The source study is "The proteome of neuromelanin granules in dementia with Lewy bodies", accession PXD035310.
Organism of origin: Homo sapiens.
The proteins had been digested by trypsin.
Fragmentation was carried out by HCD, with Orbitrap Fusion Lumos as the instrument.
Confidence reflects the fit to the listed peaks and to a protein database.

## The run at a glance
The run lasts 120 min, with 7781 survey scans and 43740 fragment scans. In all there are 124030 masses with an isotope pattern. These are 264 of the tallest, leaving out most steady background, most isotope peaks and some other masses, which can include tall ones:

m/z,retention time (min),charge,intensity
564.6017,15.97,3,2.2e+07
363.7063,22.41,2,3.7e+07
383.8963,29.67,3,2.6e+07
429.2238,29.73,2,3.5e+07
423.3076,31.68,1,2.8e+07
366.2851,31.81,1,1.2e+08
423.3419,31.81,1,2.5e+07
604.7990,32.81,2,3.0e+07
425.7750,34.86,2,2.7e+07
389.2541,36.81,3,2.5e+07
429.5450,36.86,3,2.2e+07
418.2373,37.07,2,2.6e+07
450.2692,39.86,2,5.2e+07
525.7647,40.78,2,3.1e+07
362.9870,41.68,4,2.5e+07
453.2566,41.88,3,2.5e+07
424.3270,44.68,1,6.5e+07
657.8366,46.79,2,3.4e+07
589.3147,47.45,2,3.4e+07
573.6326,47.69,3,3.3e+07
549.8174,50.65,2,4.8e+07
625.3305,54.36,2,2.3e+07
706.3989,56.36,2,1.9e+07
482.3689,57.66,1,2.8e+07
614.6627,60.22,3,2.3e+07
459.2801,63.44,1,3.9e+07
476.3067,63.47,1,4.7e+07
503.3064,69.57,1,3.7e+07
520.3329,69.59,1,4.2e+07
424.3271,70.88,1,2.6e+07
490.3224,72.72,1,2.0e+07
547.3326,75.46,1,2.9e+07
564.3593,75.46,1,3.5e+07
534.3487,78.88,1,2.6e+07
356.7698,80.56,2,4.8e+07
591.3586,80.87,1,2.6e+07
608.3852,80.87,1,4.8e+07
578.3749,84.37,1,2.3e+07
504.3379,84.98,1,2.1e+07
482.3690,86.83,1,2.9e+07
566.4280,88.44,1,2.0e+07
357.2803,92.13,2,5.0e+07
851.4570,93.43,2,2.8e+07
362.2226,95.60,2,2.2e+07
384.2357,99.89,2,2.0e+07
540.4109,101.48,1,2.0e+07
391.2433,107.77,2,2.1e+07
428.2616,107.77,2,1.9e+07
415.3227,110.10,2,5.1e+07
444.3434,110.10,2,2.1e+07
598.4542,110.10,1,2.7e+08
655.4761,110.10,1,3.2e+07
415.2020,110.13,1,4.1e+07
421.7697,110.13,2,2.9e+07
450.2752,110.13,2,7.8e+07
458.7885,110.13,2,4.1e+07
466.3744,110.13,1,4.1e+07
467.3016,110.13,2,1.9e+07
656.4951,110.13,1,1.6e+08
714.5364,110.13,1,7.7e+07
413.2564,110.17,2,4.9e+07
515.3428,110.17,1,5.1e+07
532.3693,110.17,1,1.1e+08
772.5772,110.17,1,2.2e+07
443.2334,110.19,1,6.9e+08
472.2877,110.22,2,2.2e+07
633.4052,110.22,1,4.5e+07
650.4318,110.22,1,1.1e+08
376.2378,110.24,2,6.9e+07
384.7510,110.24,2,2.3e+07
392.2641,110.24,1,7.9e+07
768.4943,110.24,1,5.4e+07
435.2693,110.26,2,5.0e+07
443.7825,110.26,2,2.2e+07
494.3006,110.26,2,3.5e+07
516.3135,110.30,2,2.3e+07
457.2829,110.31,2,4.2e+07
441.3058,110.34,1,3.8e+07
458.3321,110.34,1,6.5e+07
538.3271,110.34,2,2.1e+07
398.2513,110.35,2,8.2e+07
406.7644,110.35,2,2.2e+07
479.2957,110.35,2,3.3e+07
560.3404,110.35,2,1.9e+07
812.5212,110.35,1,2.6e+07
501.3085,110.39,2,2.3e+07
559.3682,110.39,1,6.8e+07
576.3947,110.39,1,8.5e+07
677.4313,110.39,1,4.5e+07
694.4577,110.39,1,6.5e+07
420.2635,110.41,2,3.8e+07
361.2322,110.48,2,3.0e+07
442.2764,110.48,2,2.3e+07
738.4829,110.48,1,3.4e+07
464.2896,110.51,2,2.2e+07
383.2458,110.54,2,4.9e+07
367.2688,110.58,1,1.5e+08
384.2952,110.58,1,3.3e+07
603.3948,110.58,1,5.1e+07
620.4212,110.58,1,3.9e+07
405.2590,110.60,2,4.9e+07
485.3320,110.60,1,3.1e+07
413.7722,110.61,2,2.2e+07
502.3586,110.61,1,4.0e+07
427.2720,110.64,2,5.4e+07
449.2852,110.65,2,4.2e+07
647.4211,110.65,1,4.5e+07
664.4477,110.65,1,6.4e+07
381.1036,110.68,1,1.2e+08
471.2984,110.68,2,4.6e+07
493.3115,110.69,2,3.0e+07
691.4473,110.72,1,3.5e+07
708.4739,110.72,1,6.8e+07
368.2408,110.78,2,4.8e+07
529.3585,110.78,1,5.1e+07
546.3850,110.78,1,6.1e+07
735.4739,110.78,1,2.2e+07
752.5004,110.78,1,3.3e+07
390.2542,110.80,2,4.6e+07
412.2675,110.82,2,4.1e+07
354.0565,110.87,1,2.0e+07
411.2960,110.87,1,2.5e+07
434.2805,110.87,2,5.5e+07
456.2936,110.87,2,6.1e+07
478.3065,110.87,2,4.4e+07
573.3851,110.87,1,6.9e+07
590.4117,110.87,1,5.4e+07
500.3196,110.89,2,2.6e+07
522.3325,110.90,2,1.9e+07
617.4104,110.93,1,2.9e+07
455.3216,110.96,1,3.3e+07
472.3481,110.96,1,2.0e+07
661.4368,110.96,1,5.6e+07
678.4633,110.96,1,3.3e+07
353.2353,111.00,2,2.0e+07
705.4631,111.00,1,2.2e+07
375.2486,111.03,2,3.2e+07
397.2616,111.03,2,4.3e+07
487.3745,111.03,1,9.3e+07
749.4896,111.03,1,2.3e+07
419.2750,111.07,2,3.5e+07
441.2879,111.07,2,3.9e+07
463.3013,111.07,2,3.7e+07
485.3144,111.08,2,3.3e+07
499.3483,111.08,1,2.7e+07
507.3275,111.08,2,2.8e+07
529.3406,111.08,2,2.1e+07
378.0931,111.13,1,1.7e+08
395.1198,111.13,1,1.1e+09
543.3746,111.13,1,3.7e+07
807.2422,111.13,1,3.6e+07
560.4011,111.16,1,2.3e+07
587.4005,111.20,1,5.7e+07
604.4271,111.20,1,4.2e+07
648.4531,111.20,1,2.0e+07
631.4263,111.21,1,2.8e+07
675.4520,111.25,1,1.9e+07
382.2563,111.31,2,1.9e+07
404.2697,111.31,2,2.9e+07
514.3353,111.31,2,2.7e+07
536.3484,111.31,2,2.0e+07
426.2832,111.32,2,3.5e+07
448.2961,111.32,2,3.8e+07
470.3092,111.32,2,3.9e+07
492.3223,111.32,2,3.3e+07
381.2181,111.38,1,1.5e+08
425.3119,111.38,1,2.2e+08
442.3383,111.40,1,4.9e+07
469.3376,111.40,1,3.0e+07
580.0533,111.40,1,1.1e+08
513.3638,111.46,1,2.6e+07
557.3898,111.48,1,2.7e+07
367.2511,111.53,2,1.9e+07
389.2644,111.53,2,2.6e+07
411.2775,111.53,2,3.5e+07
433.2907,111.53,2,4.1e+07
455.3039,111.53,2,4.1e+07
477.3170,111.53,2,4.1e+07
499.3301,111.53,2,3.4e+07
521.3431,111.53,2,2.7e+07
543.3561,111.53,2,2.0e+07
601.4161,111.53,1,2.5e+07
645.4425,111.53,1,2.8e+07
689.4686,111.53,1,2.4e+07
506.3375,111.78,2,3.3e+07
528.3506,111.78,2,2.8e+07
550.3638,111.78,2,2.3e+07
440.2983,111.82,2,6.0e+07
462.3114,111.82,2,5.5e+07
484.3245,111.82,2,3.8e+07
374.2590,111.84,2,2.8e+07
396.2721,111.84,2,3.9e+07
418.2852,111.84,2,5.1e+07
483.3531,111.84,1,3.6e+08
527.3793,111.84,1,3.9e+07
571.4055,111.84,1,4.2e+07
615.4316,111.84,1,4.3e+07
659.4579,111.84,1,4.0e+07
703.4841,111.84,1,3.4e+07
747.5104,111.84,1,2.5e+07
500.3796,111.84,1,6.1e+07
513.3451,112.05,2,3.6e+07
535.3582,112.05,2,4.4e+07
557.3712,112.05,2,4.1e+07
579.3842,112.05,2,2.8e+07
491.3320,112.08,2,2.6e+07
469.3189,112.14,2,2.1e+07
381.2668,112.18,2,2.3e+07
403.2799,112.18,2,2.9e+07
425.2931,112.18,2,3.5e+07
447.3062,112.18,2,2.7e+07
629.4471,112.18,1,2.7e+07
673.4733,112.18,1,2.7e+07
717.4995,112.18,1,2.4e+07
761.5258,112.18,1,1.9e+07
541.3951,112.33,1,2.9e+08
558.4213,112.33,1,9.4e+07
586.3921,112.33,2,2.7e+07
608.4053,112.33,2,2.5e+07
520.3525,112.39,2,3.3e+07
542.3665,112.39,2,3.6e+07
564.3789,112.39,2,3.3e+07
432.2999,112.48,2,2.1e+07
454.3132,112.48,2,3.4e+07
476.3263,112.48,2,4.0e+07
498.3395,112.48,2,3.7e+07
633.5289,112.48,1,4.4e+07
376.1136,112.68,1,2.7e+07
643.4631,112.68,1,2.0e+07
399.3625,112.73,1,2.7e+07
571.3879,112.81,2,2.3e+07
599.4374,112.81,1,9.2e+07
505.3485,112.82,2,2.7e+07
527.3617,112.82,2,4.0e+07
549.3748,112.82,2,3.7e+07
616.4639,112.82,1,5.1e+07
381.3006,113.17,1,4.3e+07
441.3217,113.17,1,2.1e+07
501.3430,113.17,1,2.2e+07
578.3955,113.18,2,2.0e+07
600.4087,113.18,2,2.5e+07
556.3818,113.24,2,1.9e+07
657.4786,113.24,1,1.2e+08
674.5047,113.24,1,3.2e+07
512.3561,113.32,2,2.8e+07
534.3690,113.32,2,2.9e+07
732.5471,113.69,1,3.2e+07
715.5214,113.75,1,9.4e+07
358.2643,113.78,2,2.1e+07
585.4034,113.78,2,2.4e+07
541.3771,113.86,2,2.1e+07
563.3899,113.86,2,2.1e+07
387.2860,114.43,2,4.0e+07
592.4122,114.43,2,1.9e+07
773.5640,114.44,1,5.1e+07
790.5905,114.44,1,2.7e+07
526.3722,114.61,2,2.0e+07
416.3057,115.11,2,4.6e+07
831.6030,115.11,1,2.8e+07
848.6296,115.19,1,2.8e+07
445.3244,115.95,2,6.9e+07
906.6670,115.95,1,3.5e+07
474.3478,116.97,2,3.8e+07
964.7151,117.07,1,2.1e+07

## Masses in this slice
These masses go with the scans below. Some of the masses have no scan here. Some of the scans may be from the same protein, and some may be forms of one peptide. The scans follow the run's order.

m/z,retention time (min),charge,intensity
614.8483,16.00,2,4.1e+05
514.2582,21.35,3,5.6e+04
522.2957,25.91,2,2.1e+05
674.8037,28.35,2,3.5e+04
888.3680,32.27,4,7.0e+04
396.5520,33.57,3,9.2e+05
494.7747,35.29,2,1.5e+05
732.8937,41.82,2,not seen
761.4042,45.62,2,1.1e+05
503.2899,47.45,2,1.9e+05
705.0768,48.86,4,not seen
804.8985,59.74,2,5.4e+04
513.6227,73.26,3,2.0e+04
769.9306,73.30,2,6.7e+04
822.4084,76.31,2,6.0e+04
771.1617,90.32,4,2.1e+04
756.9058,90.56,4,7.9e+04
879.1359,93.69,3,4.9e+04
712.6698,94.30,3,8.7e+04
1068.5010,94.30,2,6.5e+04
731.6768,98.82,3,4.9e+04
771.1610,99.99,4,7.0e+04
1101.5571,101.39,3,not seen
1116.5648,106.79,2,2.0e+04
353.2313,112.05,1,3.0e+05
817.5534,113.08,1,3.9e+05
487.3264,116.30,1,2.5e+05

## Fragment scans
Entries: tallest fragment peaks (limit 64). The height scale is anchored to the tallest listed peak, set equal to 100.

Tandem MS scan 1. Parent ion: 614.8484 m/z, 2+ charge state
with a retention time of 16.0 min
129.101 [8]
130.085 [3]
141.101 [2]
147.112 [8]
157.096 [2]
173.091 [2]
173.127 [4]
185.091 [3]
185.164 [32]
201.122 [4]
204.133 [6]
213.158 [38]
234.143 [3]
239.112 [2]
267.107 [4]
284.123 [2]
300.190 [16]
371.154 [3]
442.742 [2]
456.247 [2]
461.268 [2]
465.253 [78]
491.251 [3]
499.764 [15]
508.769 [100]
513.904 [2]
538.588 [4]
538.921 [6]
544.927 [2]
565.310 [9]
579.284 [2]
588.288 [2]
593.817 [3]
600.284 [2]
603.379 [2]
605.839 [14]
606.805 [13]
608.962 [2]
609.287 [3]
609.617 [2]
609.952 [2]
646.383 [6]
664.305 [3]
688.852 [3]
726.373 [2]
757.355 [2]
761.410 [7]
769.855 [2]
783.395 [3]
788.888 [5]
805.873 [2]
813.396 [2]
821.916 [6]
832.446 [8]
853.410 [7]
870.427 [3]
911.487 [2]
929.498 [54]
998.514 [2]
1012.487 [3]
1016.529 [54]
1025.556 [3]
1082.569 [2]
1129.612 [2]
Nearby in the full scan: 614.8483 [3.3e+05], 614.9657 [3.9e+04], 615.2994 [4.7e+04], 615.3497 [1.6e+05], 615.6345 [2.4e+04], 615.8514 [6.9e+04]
Proposed peptide: VLSPADK(+57.02)TNVK
Certainty: moderate, 75%
Ion assignments: 508.769 = y9++, 465.253 = y8++, 929.498 = y8+, 1016.529 = y9+, 213.158 = b2+, 185.164 = a2+, 300.190 = b3+, 499.764 = y9-H2O++, 605.839 = parent-H2O++, 565.310 = y10++, 832.446 = y7+, 129.101 = y1-H2O+, 147.112 = y1+, 761.410 = y6+, 646.383 = y5+, 201.122 = LS internal, 173.127 = LS-CO internal, 130.085 = y1-NH3+, 371.154 = SPAD internal, 185.091 = SP internal, 456.247 = y8-H2O++, 1129.612 = y10+, 461.268 = y4+, 911.487 = y8-H2O+, 998.514 = y9-H2O+, 157.096 = SP-CO internal, 284.123 = PAD internal, 1082.569 = b10+

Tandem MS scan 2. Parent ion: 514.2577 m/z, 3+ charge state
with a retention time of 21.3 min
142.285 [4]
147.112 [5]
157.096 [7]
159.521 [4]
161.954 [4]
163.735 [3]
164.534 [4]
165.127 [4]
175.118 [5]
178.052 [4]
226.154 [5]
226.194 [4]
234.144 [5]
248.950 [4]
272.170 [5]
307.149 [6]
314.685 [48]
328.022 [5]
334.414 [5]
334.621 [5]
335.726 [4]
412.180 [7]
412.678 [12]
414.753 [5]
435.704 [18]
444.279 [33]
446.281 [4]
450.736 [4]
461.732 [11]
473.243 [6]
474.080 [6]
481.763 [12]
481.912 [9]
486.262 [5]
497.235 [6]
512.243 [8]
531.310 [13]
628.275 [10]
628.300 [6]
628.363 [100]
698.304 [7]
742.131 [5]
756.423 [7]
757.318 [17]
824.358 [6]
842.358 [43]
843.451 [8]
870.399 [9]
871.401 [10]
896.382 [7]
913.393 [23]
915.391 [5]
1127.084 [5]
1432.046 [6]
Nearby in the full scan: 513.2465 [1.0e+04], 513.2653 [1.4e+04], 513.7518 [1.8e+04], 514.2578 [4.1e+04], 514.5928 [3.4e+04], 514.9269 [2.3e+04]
Proposed peptide: KPGNN(+0.98)EGSGAPSPLSK
Certainty: weak, 55%
Could also be: KPGN(+0.98)NEGSGAPSPLSK - weak, 45%
The fragments leave the site open.
Ion assignments (best match): 628.363 = y6+, 314.685 = y6++, 842.358 = b9+, 444.279 = y4+, 913.393 = b10+, 531.310 = y5+, 412.678 = b9-H2O++, 512.243 = b5+, 843.451 = y9+, 756.423 = y8+, 698.304 = b7+, 234.144 = y2+, 226.154 = b2+, 147.112 = y1+, 450.736 = y10++

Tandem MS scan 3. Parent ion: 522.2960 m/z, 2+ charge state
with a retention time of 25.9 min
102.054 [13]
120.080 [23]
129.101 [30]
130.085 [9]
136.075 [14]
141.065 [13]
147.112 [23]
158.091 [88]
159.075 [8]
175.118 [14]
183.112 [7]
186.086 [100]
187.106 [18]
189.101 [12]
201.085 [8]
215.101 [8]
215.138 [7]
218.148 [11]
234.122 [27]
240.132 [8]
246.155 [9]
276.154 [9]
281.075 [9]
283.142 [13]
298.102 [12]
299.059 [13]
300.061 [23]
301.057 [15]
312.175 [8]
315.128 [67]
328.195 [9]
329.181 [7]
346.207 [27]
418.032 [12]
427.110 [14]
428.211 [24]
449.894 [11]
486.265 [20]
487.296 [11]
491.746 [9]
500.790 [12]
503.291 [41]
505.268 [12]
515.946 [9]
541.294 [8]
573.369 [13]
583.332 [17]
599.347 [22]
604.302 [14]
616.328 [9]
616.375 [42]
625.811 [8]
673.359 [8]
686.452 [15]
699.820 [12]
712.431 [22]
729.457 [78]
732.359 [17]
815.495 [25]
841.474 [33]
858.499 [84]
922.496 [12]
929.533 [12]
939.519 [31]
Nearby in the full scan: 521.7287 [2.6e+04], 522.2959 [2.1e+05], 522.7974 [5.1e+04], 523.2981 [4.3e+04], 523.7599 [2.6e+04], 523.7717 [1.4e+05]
Proposed peptide: GQGDLLKNAK
Certainty: very strong, 98%
Ion assignments: 186.086 = b2+, 158.091 = a2+, 858.499 = y8+, 841.474 = y8-NH3+, 129.101 = y1-H2O+, 147.112 = y1+, 686.452 = y6+, 573.369 = y5+, 218.148 = y2+, 130.085 = y1-NH3+

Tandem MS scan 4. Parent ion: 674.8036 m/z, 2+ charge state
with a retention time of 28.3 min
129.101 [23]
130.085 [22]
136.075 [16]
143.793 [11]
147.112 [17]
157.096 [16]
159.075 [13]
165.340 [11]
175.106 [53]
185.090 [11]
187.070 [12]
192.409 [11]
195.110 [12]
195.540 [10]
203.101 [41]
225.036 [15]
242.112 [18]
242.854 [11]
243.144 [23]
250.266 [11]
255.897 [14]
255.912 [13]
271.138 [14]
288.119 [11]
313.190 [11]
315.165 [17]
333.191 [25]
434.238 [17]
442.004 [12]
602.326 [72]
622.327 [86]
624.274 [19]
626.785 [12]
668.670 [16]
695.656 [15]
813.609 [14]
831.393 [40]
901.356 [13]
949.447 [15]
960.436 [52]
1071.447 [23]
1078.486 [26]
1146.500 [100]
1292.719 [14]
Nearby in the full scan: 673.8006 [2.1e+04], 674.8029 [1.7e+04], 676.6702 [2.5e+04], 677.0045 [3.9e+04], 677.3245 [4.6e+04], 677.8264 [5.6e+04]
Proposed peptide: TTGEENDPATWK
Certainty: very strong, 99%
Ion assignments: 1146.500 = y10+, 602.326 = y5+, 175.106 = a2+, 960.436 = y8+, 203.101 = b2+, 831.393 = y7+, 333.191 = y2+, 129.101 = y1-H2O+, 130.085 = y1-NH3+, 624.274 = y11++, 242.112 = b3-H2O+, 434.238 = y3+, 147.112 = y1+, 159.075 = TG internal, 187.070 = GE internal, 185.090 = b2-H2O+, 288.119 = TGE internal

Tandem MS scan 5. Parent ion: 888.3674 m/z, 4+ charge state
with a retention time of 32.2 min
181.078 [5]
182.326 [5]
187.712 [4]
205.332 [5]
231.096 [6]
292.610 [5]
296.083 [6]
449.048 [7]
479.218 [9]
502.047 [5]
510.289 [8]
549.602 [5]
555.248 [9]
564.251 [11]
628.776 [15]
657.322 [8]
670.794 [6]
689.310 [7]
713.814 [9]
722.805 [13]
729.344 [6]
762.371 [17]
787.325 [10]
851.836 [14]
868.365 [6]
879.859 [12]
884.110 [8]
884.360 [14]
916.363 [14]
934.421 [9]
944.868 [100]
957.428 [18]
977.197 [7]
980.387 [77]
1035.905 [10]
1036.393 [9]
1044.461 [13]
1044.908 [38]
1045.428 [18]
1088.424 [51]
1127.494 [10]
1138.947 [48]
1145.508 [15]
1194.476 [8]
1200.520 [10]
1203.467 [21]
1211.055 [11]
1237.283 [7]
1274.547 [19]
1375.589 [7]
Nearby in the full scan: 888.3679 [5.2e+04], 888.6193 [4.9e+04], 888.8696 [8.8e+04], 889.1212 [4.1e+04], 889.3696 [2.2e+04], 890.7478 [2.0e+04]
Proposed peptide: TPTPLM(+15.99)ANDSTETSEAGEEEEDHEGDSENKER
Certainty: strong, 95%
Ion assignments: 944.868 = y16++, 980.387 = y17++, 1088.424 = y19++, 1138.947 = y20++, 1044.908 = y18++, 1203.467 = y21++, 1274.547 = b12+, 957.428 = b9+, 762.371 = y6+, 1145.508 = b11+, 884.360 = parent-NH3++++ M+1, 916.363 = y15++, 851.836 = y14++, 1044.461 = b10+, 1200.520 = y10+, 1127.494 = b11-H2O+, 1035.905 = y18-H2O++, 1036.393 = y18-NH3++, 934.421 = y8+, 510.289 = b5+, 657.322 = b6+, 884.110 = parent-NH3++++, 1375.589 = b13+, 231.096 = TE internal

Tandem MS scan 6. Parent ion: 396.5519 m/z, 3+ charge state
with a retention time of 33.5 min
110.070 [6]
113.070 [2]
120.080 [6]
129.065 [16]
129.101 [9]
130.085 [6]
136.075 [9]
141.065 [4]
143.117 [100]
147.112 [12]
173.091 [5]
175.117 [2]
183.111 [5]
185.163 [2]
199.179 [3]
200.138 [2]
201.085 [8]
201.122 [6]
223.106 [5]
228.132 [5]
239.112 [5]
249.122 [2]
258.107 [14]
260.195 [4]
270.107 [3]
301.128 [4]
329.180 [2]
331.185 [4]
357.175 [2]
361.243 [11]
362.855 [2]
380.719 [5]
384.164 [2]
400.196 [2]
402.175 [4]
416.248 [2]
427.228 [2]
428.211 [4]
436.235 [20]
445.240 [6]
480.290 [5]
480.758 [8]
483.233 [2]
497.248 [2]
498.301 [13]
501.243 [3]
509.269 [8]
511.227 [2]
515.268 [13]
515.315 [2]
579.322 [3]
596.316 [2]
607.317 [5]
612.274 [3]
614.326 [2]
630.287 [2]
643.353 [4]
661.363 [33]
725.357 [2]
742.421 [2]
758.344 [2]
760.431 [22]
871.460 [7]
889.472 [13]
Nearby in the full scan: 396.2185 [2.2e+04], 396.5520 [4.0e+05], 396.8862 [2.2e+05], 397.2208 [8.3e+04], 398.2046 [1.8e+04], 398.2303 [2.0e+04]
Proposed peptide: (+57.02)-LGAEVYHTLK
Certainty: moderate, 75%
Ion assignments: 143.117 = a1+, 661.363 = y5+, 760.431 = y6+, 436.235 = y7-H2O++, 129.065 = GA internal, 258.107 = GAE internal, 498.301 = y4+, 889.472 = y7+, 147.112 = y1+, 361.243 = y3+, 136.075 = imm Y, 129.101 = y1-H2O+, 201.085 = AE internal, 480.758 = y8++, 509.269 = y9++, 871.460 = y7-H2O+, 445.240 = y7++, 110.070 = imm H, 130.085 = y1-NH3+, 380.719 = y6++, 480.290 = y4-H2O+, 239.112 = HT internal, 228.132 = b2+, 173.091 = AE-CO internal, 331.185 = y5++, 643.353 = y5-H2O+, 402.175 = YHT internal, 428.211 = b4+, 260.195 = y2+, 301.128 = YH internal, 501.243 = VYHT internal, 400.196 = VYH internal, 384.164 = YHT-H2O internal, 200.138 = a2+, 357.175 = GAEV internal, 742.421 = y6-H2O+

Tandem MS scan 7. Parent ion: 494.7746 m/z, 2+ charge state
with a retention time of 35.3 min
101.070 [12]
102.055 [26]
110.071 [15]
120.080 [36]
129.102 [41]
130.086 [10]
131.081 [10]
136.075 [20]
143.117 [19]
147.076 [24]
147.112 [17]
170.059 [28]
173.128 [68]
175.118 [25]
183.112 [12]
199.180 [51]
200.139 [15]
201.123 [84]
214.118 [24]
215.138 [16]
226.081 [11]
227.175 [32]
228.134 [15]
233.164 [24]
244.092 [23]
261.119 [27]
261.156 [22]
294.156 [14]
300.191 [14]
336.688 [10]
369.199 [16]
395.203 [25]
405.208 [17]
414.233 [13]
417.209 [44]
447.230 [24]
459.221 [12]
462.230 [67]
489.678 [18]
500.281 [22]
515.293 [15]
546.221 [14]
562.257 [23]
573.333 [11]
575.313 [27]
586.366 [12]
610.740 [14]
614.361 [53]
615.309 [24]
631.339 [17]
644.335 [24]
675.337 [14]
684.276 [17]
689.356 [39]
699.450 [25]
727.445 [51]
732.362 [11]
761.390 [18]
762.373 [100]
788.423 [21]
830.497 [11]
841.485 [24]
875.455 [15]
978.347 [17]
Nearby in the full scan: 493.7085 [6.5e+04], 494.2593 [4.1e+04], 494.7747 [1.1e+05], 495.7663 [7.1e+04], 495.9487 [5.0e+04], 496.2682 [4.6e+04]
Proposed peptide: (+57.02)-DKLLSAER
Certainty: very weak, 30%
Could also be: DK(+57.02)LLSAER - very weak, 5%
The fragments leave the site open.
Ion assignments (best match): 462.230 = y4+, 575.313 = y5+, 102.055 = imm E, 175.118 = y1+, 414.233 = b3+

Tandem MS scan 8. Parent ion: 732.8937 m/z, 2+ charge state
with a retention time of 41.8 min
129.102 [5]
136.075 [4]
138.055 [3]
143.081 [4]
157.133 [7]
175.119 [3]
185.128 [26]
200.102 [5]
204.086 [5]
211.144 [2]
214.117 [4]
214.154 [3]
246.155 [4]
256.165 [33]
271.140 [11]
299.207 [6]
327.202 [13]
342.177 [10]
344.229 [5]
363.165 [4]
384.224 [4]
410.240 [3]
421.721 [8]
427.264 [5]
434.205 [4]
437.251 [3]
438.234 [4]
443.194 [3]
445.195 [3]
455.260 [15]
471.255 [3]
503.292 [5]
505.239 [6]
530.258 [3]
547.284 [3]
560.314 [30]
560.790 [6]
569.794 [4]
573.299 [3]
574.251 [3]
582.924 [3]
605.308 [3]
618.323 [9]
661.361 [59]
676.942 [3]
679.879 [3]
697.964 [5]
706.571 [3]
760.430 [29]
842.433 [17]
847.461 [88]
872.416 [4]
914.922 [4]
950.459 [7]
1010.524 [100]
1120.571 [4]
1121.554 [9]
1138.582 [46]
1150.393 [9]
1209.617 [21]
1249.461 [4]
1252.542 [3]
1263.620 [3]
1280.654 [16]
Proposed peptide: IAAAQYSVTGSAVAR
Certainty: very strong, 99%
Ion assignments: 1010.524 = y10+, 847.461 = y9+, 661.361 = y7+, 1138.582 = y11+, 256.165 = b3+, 560.314 = y6+, 760.430 = y8+, 185.128 = b2+, 1209.617 = y12+, 1280.654 = y13+, 455.260 = b5+, 327.202 = b4+, 271.140 = AAQ internal, 342.177 = AAAQ internal, 1121.554 = y11-NH3+, 618.323 = b6+, 157.133 = a2+, 299.207 = a4+, 560.790 = y11-H2O++, 200.102 = AQ internal, 503.292 = y5+, 427.264 = a5+, 143.081 = AA internal, 136.075 = imm Y, 569.794 = y11++, 246.155 = y2+, 438.234 = b5-NH3+, 363.165 = AQY internal, 434.205 = AAQY internal, 214.117 = AAA internal, 1263.620 = y13-NH3+, 175.119 = y1+, 437.251 = b5-H2O+, 605.308 = y12++

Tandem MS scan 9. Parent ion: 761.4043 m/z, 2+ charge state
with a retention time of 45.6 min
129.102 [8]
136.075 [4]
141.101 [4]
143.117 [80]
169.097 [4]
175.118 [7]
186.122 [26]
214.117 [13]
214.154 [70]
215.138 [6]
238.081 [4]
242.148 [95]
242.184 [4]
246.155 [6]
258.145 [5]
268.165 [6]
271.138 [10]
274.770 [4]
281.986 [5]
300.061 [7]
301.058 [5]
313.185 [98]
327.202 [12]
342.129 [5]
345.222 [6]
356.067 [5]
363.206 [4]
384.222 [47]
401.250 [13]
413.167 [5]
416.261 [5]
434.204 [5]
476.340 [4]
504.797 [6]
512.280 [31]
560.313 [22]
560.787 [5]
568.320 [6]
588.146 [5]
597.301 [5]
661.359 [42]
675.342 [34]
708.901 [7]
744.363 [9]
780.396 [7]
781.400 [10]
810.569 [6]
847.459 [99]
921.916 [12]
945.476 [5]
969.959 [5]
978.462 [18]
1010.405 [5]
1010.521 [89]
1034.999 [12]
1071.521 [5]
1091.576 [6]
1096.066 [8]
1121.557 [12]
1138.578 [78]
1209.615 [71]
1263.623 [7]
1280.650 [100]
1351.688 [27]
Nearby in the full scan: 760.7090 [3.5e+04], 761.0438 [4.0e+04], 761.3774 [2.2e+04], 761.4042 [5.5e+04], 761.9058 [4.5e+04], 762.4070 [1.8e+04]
Relative to scan 8, this peptide measures about 57.02 Da heavier. Recurring here: scan 8's y2+, y6+, y7+, y9+, y10+, y11+, y12+ and y13+. Moved by the same mass: that scan's b2+ to 242.148, b3+ to 313.185, b4+ to 384.222, b5+ to 512.280, b6+ to 675.342.
Proposed peptide: (+57.02)-IAAAQYSVTGSAVAR
Certainty: strong, 85%
Ion assignments: 1280.650 = y13+, 847.459 = y9+, 313.185 = b3+, 242.148 = b2+, 1010.521 = y10+, 143.117 = a1+, 1138.578 = y11+, 1209.615 = y12+, 214.154 = a2+, 384.222 = b4+, 661.359 = y7+, 675.342 = b6+, 512.280 = b5+, 1351.688 = y14+, 560.313 = y6+, 214.117 = AAA internal, 1121.557 = y11-NH3+, 271.138 = AAQ internal, 744.363 = b7-H2O+, 175.118 = y1+, 1263.623 = y13-NH3+, 345.222 = y3+, 246.155 = y2+, 560.787 = y11-H2O++, 258.145 = VTG internal, 434.204 = AAQY internal, 416.261 = y4+, 136.075 = imm Y

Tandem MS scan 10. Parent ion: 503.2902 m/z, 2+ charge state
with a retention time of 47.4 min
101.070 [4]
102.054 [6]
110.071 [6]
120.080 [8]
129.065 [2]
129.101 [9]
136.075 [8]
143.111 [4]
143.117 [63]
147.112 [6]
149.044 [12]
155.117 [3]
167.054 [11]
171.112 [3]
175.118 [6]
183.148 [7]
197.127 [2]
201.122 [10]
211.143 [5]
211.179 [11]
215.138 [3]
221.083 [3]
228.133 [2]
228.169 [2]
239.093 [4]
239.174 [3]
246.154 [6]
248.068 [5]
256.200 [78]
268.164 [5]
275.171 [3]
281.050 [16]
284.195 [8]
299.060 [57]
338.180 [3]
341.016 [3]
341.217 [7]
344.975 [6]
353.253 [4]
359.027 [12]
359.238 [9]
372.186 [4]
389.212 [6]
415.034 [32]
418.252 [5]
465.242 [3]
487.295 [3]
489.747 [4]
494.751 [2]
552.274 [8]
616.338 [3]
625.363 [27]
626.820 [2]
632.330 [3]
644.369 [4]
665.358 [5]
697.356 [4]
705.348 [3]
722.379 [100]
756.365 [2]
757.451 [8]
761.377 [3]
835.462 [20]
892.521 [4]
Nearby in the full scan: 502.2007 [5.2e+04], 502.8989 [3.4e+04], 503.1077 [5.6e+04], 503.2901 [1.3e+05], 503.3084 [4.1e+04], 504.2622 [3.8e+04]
Proposed peptide: (+57.02)-LIGLYNQK
Certainty: strong, 85%
Ion assignments: 722.379 = y6+, 256.200 = a2+, 143.117 = a1+, 835.462 = y7+, 129.101 = y1-H2O+, 284.195 = b2+, 552.274 = y4+, 136.075 = imm Y, 341.217 = b3+, 389.212 = y3+, 147.112 = y1+, 665.358 = y5+, 372.186 = y3-NH3+, 101.070 = imm Q, 705.348 = y6-NH3+, 275.171 = y2+, 171.112 = b1+

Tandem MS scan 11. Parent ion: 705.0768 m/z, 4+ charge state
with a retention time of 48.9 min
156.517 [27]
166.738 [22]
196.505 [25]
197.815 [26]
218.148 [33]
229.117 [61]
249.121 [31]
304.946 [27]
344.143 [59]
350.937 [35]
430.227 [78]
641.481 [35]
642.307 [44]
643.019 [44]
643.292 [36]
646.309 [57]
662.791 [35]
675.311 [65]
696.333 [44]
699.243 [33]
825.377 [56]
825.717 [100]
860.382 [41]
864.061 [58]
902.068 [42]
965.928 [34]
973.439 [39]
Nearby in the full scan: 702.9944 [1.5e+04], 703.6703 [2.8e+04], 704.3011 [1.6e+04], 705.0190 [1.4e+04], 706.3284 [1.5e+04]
Proposed peptide: no confident match

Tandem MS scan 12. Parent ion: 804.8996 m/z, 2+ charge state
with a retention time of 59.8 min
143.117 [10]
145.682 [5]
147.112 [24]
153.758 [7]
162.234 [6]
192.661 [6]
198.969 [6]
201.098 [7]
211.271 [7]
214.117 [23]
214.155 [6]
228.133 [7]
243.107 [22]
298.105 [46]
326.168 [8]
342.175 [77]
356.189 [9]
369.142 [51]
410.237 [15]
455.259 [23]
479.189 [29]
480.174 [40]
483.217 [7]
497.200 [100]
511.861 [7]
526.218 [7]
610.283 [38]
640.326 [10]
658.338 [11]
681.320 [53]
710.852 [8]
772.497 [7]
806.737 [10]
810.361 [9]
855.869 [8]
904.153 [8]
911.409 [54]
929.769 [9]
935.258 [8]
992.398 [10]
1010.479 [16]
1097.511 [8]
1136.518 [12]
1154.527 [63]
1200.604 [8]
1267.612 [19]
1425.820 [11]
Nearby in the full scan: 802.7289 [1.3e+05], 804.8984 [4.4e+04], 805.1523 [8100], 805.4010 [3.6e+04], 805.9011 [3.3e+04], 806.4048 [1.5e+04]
Proposed peptide: VNQIGSVTEAIQAC(+47.98)K
Certainty: strong, 90%
Ion assignments: 497.200 = y4+, 342.175 = b3+, 1154.527 = y11+, 911.409 = y8+, 681.320 = y6+, 369.142 = y3+, 298.105 = y2+, 480.174 = y4-NH3+, 610.283 = y5+, 479.189 = y4-H2O+, 147.112 = y1+, 214.117 = b2+, 455.259 = b4+, 243.107 = NQ internal, 1267.612 = y12+, 1010.479 = y9+, 1136.518 = y11-H2O+, 356.189 = NQI internal, 810.361 = y7+, 1097.511 = y10+

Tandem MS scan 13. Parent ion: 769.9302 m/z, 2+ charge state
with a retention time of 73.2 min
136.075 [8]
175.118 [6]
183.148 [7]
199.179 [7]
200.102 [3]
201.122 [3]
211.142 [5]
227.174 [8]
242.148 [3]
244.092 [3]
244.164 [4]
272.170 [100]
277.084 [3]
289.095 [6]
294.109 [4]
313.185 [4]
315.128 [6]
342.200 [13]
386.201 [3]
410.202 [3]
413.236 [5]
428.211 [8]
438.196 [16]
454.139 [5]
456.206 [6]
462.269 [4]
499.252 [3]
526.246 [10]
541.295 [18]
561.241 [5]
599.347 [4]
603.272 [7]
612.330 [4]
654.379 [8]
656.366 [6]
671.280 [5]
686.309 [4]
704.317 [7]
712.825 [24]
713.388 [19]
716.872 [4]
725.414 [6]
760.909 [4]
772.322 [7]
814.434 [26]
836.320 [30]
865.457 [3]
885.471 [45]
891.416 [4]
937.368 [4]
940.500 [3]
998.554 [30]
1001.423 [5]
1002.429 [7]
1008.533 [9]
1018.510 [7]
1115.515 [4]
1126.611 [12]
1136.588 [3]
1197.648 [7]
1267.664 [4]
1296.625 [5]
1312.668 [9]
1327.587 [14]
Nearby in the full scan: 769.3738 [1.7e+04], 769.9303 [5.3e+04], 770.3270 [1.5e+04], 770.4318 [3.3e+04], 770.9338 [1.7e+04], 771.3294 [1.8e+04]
Proposed peptide: LLDAQLATGGIVDPR
Certainty: very strong, 99%
Ion assignments: 272.170 = y2+, 885.471 = y9+, 998.554 = y10+, 814.434 = y8+, 713.388 = y7+, 541.295 = b5+, 342.200 = b3+, 1126.611 = y11+, 1312.668 = y13+, 428.211 = LDAQ internal, 654.379 = b6+, 227.174 = b2+, 199.179 = a2+, 1197.648 = y12+, 656.366 = y6+, 175.118 = y1+, 315.128 = DAQ internal, 725.414 = b7+, 413.236 = b4+, 599.347 = y5+, 313.185 = AQL internal, 940.500 = b10+, 200.102 = AQ internal, 242.148 = QL internal

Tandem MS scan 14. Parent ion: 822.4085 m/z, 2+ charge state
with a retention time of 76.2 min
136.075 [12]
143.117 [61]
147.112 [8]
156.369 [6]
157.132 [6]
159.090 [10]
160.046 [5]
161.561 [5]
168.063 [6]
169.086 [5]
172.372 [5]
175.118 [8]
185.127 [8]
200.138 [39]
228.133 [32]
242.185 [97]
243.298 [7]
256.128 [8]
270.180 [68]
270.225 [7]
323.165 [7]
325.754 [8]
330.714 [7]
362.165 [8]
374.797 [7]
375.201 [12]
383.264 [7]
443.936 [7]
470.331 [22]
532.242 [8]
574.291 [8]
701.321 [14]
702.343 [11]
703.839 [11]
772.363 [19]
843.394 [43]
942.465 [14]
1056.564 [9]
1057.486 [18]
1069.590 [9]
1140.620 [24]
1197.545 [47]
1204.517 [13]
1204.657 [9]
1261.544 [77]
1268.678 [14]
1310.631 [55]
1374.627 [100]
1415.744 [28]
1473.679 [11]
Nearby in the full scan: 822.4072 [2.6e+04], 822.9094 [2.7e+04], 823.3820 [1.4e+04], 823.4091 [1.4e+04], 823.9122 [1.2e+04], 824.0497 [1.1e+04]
Proposed peptide: (+57.02)-IVIGM(+15.99)DVAASEFYR
Certainty: moderate, 70%
Ion assignments: 1374.627 = y12+, 242.185 = a2+, 1261.544 = y11+, 270.180 = b2+, 143.117 = a1+, 1310.631 = y12-CH4SO+, 1197.545 = y11-CH4SO+, 843.394 = y7+, 772.363 = y6+, 1057.486 = y9+, 701.321 = y5+, 942.465 = y8+, 1204.517 = y10+, 136.075 = imm Y, 702.343 = b6+, 1473.679 = y13+, 175.118 = y1+, 383.264 = b3+

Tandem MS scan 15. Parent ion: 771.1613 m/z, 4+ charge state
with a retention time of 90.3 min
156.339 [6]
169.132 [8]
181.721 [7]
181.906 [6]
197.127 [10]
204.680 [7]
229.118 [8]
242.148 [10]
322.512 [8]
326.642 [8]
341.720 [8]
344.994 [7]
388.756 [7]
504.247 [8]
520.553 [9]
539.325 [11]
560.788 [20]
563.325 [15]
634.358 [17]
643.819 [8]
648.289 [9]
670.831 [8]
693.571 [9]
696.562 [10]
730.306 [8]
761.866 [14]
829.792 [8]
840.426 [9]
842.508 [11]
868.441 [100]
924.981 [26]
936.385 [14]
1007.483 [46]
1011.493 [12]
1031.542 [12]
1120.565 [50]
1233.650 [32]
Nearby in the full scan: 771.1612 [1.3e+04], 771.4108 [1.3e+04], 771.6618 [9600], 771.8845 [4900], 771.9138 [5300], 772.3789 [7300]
Proposed peptide: HIAQLAGNSDLILPVPAFNVINGGSH(+57.02)AGNK
Certainty: very weak, 35%
Ion assignments: 868.441 = y17++, 1120.565 = b11+, 1007.483 = b10+, 1233.650 = b12+, 924.981 = y18++, 560.788 = b11++, 634.358 = b6+, 563.325 = b5+, 761.866 = y15-NH3++, 1011.493 = y10+, 197.127 = PV internal, 242.148 = QL internal, 840.426 = y25+++, 169.132 = PV-CO internal, 504.247 = b10++, 229.118 = DL internal

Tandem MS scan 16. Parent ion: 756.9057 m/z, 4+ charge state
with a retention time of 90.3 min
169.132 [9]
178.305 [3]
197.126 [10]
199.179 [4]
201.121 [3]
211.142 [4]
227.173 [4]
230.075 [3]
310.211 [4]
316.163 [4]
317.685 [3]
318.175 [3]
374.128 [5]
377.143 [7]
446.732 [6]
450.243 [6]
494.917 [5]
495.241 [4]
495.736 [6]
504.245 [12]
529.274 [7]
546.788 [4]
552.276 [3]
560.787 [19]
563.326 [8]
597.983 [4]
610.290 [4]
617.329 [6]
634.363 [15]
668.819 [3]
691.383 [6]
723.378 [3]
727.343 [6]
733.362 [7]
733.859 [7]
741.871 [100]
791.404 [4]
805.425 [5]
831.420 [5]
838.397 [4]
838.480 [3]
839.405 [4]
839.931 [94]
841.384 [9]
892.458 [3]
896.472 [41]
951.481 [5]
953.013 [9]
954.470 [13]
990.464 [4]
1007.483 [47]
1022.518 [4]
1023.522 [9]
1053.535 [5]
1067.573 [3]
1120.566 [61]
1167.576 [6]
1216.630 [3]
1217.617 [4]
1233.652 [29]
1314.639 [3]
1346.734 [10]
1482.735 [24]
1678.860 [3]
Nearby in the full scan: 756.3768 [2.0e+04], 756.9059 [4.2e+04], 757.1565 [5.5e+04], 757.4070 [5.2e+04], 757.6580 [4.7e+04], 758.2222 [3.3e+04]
Proposed peptide: HIAQLAGNSDLILPVPAFNVINGGSHAGNK
Certainty: very strong, 99%
Ion assignments: 741.871 = y15++, 839.931 = y17++, 1120.566 = b11+, 1007.483 = b10+, 896.472 = y18++, 1233.652 = b12+, 1482.735 = y15+, 560.787 = b11++, 634.363 = b6+, 954.470 = y10+, 504.245 = b10++, 197.126 = PV internal, 1346.734 = b13+, 169.132 = PV-CO internal, 953.013 = y19++, 841.384 = y9+, 563.326 = b5+, 733.859 = y15-NH3++ M+1, 733.362 = y15-NH3++, 529.274 = PAFNV internal, 727.343 = y8+, 1167.576 = y12+, 617.329 = b12++, 450.243 = b4+, 446.732 = b9++, 691.383 = b7+, 495.736 = b10-NH3++, 831.420 = y17-NH3++, 494.917 = y15+++, 805.425 = b8+, 374.128 = GNSD internal, 1053.535 = y11+, 990.464 = b10-NH3+, 227.173 = LI internal, 495.241 = b10-H2O++, 597.983 = y18+++, 791.404 = y16++, 211.142 = LP internal, 310.211 = LPV internal, 316.163 = PAF internal, 199.179 = LI-CO internal, 317.685 = b6++, 1216.630 = b12-NH3+, 552.276 = b11-NH3++, 318.175 = y3+, 1314.639 = y13+, 892.458 = b9+, 1678.860 = y17+

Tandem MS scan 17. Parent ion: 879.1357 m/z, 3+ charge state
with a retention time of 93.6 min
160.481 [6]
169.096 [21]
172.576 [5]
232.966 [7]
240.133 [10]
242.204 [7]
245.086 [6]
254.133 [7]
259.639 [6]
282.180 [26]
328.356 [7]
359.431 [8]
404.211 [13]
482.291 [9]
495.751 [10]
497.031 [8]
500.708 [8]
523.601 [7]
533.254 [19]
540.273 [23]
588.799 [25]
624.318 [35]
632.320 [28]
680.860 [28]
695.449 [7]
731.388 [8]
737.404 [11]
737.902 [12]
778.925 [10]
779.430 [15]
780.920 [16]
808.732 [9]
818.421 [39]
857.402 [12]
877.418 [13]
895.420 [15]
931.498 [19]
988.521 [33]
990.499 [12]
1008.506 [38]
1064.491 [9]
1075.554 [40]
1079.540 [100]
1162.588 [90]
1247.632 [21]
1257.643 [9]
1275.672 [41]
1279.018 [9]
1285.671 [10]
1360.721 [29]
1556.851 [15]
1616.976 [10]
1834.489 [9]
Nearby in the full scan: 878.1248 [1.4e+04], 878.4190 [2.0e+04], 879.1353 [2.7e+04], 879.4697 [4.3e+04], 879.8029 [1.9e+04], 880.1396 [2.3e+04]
Proposed peptide: AVDH(+57.02)INSTIAPALISSGLSVVEQEK
Certainty: weak, 40%
Could also be: AVD(+57.02)HINSTIAPALISSGLSVVEQEK - very weak, 10%
The fragments leave the site open.
Ion assignments (best match): 1079.540 = b10+, 1162.588 = y11+, 1275.672 = y12+, 1075.554 = y10+, 818.421 = y7+, 1008.506 = b9+, 624.318 = b12++, 988.521 = y9+, 1360.721 = b13+, 680.860 = b13++, 632.320 = y5+, 282.180 = IAP internal, 588.799 = b11++, 540.273 = b10++, 1247.632 = b12+, 169.096 = AP internal, 931.498 = y8+, 533.254 = y4+, 780.920 = b15++, 895.420 = b8+, 779.430 = y15++ M+1, 1556.851 = y15+, 404.211 = y3+, 877.418 = b8-H2O+, 990.499 = b9-H2O+, 737.902 = b14++ M+1, 737.404 = b14++, 778.925 = y15++, 240.133 = APA internal, 495.751 = b9-H2O++, 482.291 = PALIS internal, 731.388 = y6+

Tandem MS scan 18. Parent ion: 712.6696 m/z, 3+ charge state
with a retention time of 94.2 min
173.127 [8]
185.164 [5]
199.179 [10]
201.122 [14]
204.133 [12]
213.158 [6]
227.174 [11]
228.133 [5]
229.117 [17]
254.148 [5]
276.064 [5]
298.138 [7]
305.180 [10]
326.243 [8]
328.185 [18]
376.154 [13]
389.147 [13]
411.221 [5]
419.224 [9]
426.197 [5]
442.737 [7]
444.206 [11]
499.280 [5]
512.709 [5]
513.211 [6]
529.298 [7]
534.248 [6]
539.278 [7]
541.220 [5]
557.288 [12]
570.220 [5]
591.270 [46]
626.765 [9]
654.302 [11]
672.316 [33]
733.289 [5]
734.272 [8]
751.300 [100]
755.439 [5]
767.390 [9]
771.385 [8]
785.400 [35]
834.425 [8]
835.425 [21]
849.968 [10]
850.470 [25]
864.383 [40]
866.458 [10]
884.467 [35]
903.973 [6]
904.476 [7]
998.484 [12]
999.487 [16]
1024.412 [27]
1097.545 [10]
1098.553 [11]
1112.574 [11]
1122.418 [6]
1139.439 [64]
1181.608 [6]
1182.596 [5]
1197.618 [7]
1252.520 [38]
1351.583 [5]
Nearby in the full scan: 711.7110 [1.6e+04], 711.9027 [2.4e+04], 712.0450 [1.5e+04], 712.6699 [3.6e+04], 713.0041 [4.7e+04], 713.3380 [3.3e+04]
Proposed peptide: ISAEGVDIVLDC(+57.02)LC(+57.02)GDNTGK
Certainty: very strong, 99%
Ion assignments: 751.300 = y7+, 1139.439 = y10+, 591.270 = y6+, 864.383 = y8+, 1252.520 = y11+, 785.400 = b8+, 884.467 = b9+, 672.316 = b7+, 1024.412 = y9+, 328.185 = VDI internal, 229.117 = DI internal, 201.122 = b2+, 389.147 = LDC(+57.02) internal, 376.154 = y7++, 557.288 = b6+, 204.133 = y2+, 1112.574 = b11+, 654.302 = b7-H2O+, 866.458 = b9-H2O+, 305.180 = y3+, 767.390 = b8-H2O+, 419.224 = y4+, 626.765 = y11++, 173.127 = a2+, 326.243 = IVL internal, 734.272 = y7-NH3+, 529.298 = a6+, 539.278 = b6-H2O+, 1122.418 = y10-NH3+, 513.211 = y9++ M+1, 534.248 = y5+, 213.158 = IV internal, 254.148 = b3-H2O+, 570.220 = y10++, 1351.583 = y12+, 512.709 = y9++, 185.164 = IV-CO internal, 276.064 = DC(+57.02) internal, 733.289 = y7-H2O+

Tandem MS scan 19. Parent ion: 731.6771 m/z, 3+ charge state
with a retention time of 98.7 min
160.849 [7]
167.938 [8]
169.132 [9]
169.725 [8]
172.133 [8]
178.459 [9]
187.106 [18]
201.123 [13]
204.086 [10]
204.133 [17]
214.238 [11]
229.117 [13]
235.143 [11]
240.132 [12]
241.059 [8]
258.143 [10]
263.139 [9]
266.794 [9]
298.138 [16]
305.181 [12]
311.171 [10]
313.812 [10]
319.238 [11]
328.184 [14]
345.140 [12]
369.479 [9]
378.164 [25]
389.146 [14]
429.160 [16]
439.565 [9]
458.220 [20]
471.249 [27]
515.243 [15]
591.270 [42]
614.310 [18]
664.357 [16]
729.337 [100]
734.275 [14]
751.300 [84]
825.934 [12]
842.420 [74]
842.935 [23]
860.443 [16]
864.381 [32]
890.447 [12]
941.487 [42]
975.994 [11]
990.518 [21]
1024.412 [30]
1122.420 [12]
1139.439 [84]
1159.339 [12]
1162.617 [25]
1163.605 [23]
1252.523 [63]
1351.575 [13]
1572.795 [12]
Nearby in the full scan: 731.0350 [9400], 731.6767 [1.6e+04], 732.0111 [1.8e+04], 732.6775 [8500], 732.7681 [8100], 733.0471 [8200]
Relative to scan 18, this peptide measures about 57.02 Da heavier. Recurring here: that scan's y2+, y3+, y6+, y7+, y8+, y9+, y10+ and y11+. Moved by the same mass: that scan's b2+ to 258.143, b6+ to 614.310, b7+ to 729.337, b8+ to 842.420, b9+ to 941.487.
Proposed peptide: (+57.02)-ISAEGVDIVLDC(+57.02)LC(+57.02)GDNTGK
Certainty: moderate, 70%
Ion assignments: 729.337 = b7+, 1139.439 = y10+, 751.300 = y7+, 842.420 = b8+, 1252.523 = y11+, 941.487 = b9+, 591.270 = y6+, 864.381 = y8+, 1024.412 = y9+, 458.220 = b4+, 614.310 = b6+, 187.106 = y2-NH3+, 204.133 = y2+, 515.243 = b5+, 389.146 = LDC(+57.02) internal, 734.275 = y7-NH3+, 328.184 = VDI internal, 201.123 = DI-CO internal, 229.117 = DI internal, 305.181 = y3+, 240.132 = b2-H2O+, 345.140 = SAEG internal, 1122.420 = y10-NH3+, 311.171 = b3-H2O+, 258.143 = b2+

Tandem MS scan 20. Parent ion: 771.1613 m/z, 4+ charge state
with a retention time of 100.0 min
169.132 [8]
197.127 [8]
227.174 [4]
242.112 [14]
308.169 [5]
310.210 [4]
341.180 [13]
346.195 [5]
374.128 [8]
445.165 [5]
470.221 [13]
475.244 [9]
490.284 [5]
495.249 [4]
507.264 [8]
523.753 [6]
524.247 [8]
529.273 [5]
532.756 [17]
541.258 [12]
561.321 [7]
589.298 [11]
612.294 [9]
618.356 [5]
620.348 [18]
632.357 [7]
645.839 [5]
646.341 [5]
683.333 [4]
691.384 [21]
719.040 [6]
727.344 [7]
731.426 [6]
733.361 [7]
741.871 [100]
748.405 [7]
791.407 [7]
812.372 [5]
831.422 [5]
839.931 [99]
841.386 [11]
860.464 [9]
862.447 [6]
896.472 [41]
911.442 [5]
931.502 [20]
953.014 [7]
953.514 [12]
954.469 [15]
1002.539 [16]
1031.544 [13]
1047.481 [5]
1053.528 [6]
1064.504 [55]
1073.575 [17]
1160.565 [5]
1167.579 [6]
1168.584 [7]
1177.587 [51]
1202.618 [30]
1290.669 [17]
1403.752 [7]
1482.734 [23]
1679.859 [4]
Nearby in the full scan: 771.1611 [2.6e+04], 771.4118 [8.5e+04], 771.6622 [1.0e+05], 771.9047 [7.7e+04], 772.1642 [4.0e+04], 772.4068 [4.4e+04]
Against scan 16, this peptide measures about 57.02 Da heavier. Recurring here: scan 16's y11+, y12+, y15+, y15++, y16++, y17++, y18++ and y19++. Shifted by that mass, divided by the ion's charge: scan 16's b4+ to 507.264, b5+ to 620.348, b6+ to 691.384, b6++ to 346.195, b7+ to 748.405.
Proposed peptide: H(+57.02)IAQLAGNSDLILPVPAFNVINGGSHAGNK
Certainty: weak, 60%
Could also be: (+57.02)-HIAQLAGNSDLILPVPAFNVINGGSHAGNK - very weak, 5%
The fragments leave the site open.
Ion assignments (best match): 741.871 = y15++, 839.931 = y17++, 1064.504 = b10+, 1177.587 = b11+, 896.472 = y18++, 1482.734 = y15+, 691.384 = b6+, 620.348 = b5+, 1290.669 = b12+, 532.756 = b10++, 954.469 = y10+, 953.514 = y19++ M+1, 841.386 = y9+, 589.298 = b11++, 475.244 = b9++, 507.264 = b4+, 374.128 = GNSD internal, 169.132 = PV-CO internal, 197.127 = PV internal, 524.247 = b10-NH3++, 953.014 = y19++, 727.344 = y8+, 748.405 = b7+, 1168.584 = y12+ M+1, 733.361 = y15-NH3++, 791.407 = y16++, 1403.752 = b13+, 1167.579 = y12+, 862.447 = b8+, 523.753 = b10-H2O++, 1053.528 = y11+, 1160.565 = b11-NH3+, 308.169 = b2+, 646.341 = b12++ M+1, 529.273 = PAFNV internal, 831.422 = y17-NH3++, 645.839 = b12++, 1047.481 = b10-NH3+, 346.195 = b6++, 227.174 = LI internal, 310.210 = LPV internal

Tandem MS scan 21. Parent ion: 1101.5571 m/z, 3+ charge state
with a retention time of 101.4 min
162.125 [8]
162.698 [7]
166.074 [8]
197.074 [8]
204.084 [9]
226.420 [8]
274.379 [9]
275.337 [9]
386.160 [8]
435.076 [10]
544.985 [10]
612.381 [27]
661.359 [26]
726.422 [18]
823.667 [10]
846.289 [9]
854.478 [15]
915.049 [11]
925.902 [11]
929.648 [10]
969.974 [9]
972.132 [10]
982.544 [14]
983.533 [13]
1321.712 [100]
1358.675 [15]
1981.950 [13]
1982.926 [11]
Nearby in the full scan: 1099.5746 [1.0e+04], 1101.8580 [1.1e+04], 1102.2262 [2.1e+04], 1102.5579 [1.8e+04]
Proposed peptide: KLDLDNSGSLSVEEFM(+15.99)SLPELQQNPLVQR
Certainty: weak, 60%
Ion assignments: 1321.712 = y11+, 612.381 = y5+, 661.359 = y11++, 726.422 = y6+, 854.478 = y7+, 1358.675 = b13+, 982.544 = y8+, 1981.950 = b18+

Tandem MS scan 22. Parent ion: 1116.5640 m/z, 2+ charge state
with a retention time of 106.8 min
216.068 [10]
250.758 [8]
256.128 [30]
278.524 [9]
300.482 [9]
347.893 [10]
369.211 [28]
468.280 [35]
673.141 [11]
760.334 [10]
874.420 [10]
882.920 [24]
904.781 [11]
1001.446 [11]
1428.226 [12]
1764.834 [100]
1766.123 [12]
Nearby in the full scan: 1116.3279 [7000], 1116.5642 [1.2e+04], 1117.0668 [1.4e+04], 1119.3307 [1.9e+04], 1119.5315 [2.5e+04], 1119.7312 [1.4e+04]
Proposed peptide: (+57.02)-TPLVPGFEC(+57.02)SGIVEALGDSVK
Certainty: very weak, 35%
Ion assignments: 1764.834 = y17+, 468.280 = b4+, 256.128 = b2+, 369.211 = b3+, 882.920 = y17++

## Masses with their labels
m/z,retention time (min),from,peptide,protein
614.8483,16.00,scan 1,VLSPADK(+57.02)TNVK (uncertain),"HBA1 (or a close relative), if the peptide is right"
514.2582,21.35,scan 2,KPGNN(+0.98)EGSGAPSPLSK (site uncertain),SNAP91
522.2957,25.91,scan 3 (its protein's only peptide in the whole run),GQGDLLKNAK,PLCL1 (rests on one peptide)
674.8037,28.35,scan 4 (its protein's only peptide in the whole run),TTGEENDPATWK,DNM1L (rests on one peptide)
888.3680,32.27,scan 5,TPTPLM(+15.99)ANDSTETSEAGEEEEDHEGDSENKER,VAT1L
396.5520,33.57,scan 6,(+57.02)-LGAEVYHTLK (uncertain),"ENO2, if the peptide is right"
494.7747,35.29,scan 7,(+57.02)-DKLLSAER (only a guess),"PLEC, if the peptide is right"
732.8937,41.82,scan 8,IAAAQYSVTGSAVAR,SNAP91
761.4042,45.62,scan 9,(+57.02)-IAAAQYSVTGSAVAR,SNAP91
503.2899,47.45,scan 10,(+57.02)-LIGLYNQK,VAT1L
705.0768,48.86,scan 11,unknown,-
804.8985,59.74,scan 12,VNQIGSVTEAIQAC(+47.98)K,ENO2
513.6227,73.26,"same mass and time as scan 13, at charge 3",LLDAQLATGGIVDPR,PLEC
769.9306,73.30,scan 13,LLDAQLATGGIVDPR,PLEC
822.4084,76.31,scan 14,(+57.02)-IVIGM(+15.99)DVAASEFYR (uncertain),"ENO2, if the peptide is right"
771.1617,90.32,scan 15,HIAQLAGNSDLILPVPAFNVINGGSH(+57.02)AGNK (only a guess),"ENO2, if the peptide is right"
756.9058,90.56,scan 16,HIAQLAGNSDLILPVPAFNVINGGSHAGNK,ENO2
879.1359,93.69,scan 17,AVDH(+57.02)INSTIAPALISSGLSVVEQEK (only a guess),"ENO2, if the peptide is right"
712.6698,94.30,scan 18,ISAEGVDIVLDC(+57.02)LC(+57.02)GDNTGK,VAT1L
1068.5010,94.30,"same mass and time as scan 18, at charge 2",ISAEGVDIVLDC(+57.02)LC(+57.02)GDNTGK,VAT1L
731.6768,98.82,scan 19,(+57.02)-ISAEGVDIVLDC(+57.02)LC(+57.02)GDNTGK (uncertain),"VAT1L, if the peptide is right"
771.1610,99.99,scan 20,H(+57.02)IAQLAGNSDLILPVPAFNVINGGSHAGNK (uncertain),"ENO2, if the peptide is right"
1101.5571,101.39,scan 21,KLDLDNSGSLSVEEFM(+15.99)SLPELQQNPLVQR (uncertain),"PPP3R1, if the peptide is right"
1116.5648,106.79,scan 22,(+57.02)-TPLVPGFEC(+57.02)SGIVEALGDSVK (only a guess),"VAT1L, if the peptide is right"
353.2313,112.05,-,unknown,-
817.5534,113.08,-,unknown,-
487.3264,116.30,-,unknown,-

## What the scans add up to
- Scans 2, 8 and 9: 2 peptides of Clathrin coat assembly protein AP180 (SNAP91, O60641). These scans cover residues 10-24 and 289-304 of its 907 residues.
- Scans 5, 10 and 18: 3 peptides of Synaptic vesicle membrane protein VAT-1 homolog-like (VAT1L, Q9HCJ6). These scans cover residues 242-261, 338-345 and 383-414 of its 419 residues. Scans 19 and 22 may belong here too.
- Scans 12 and 16: 2 peptides of Gamma-enolase (ENO2, P09104). These scans cover residues 133-162 and 344-358 of its 434 residues. Scans 6, 14, 15, 17 and 20 may belong here too.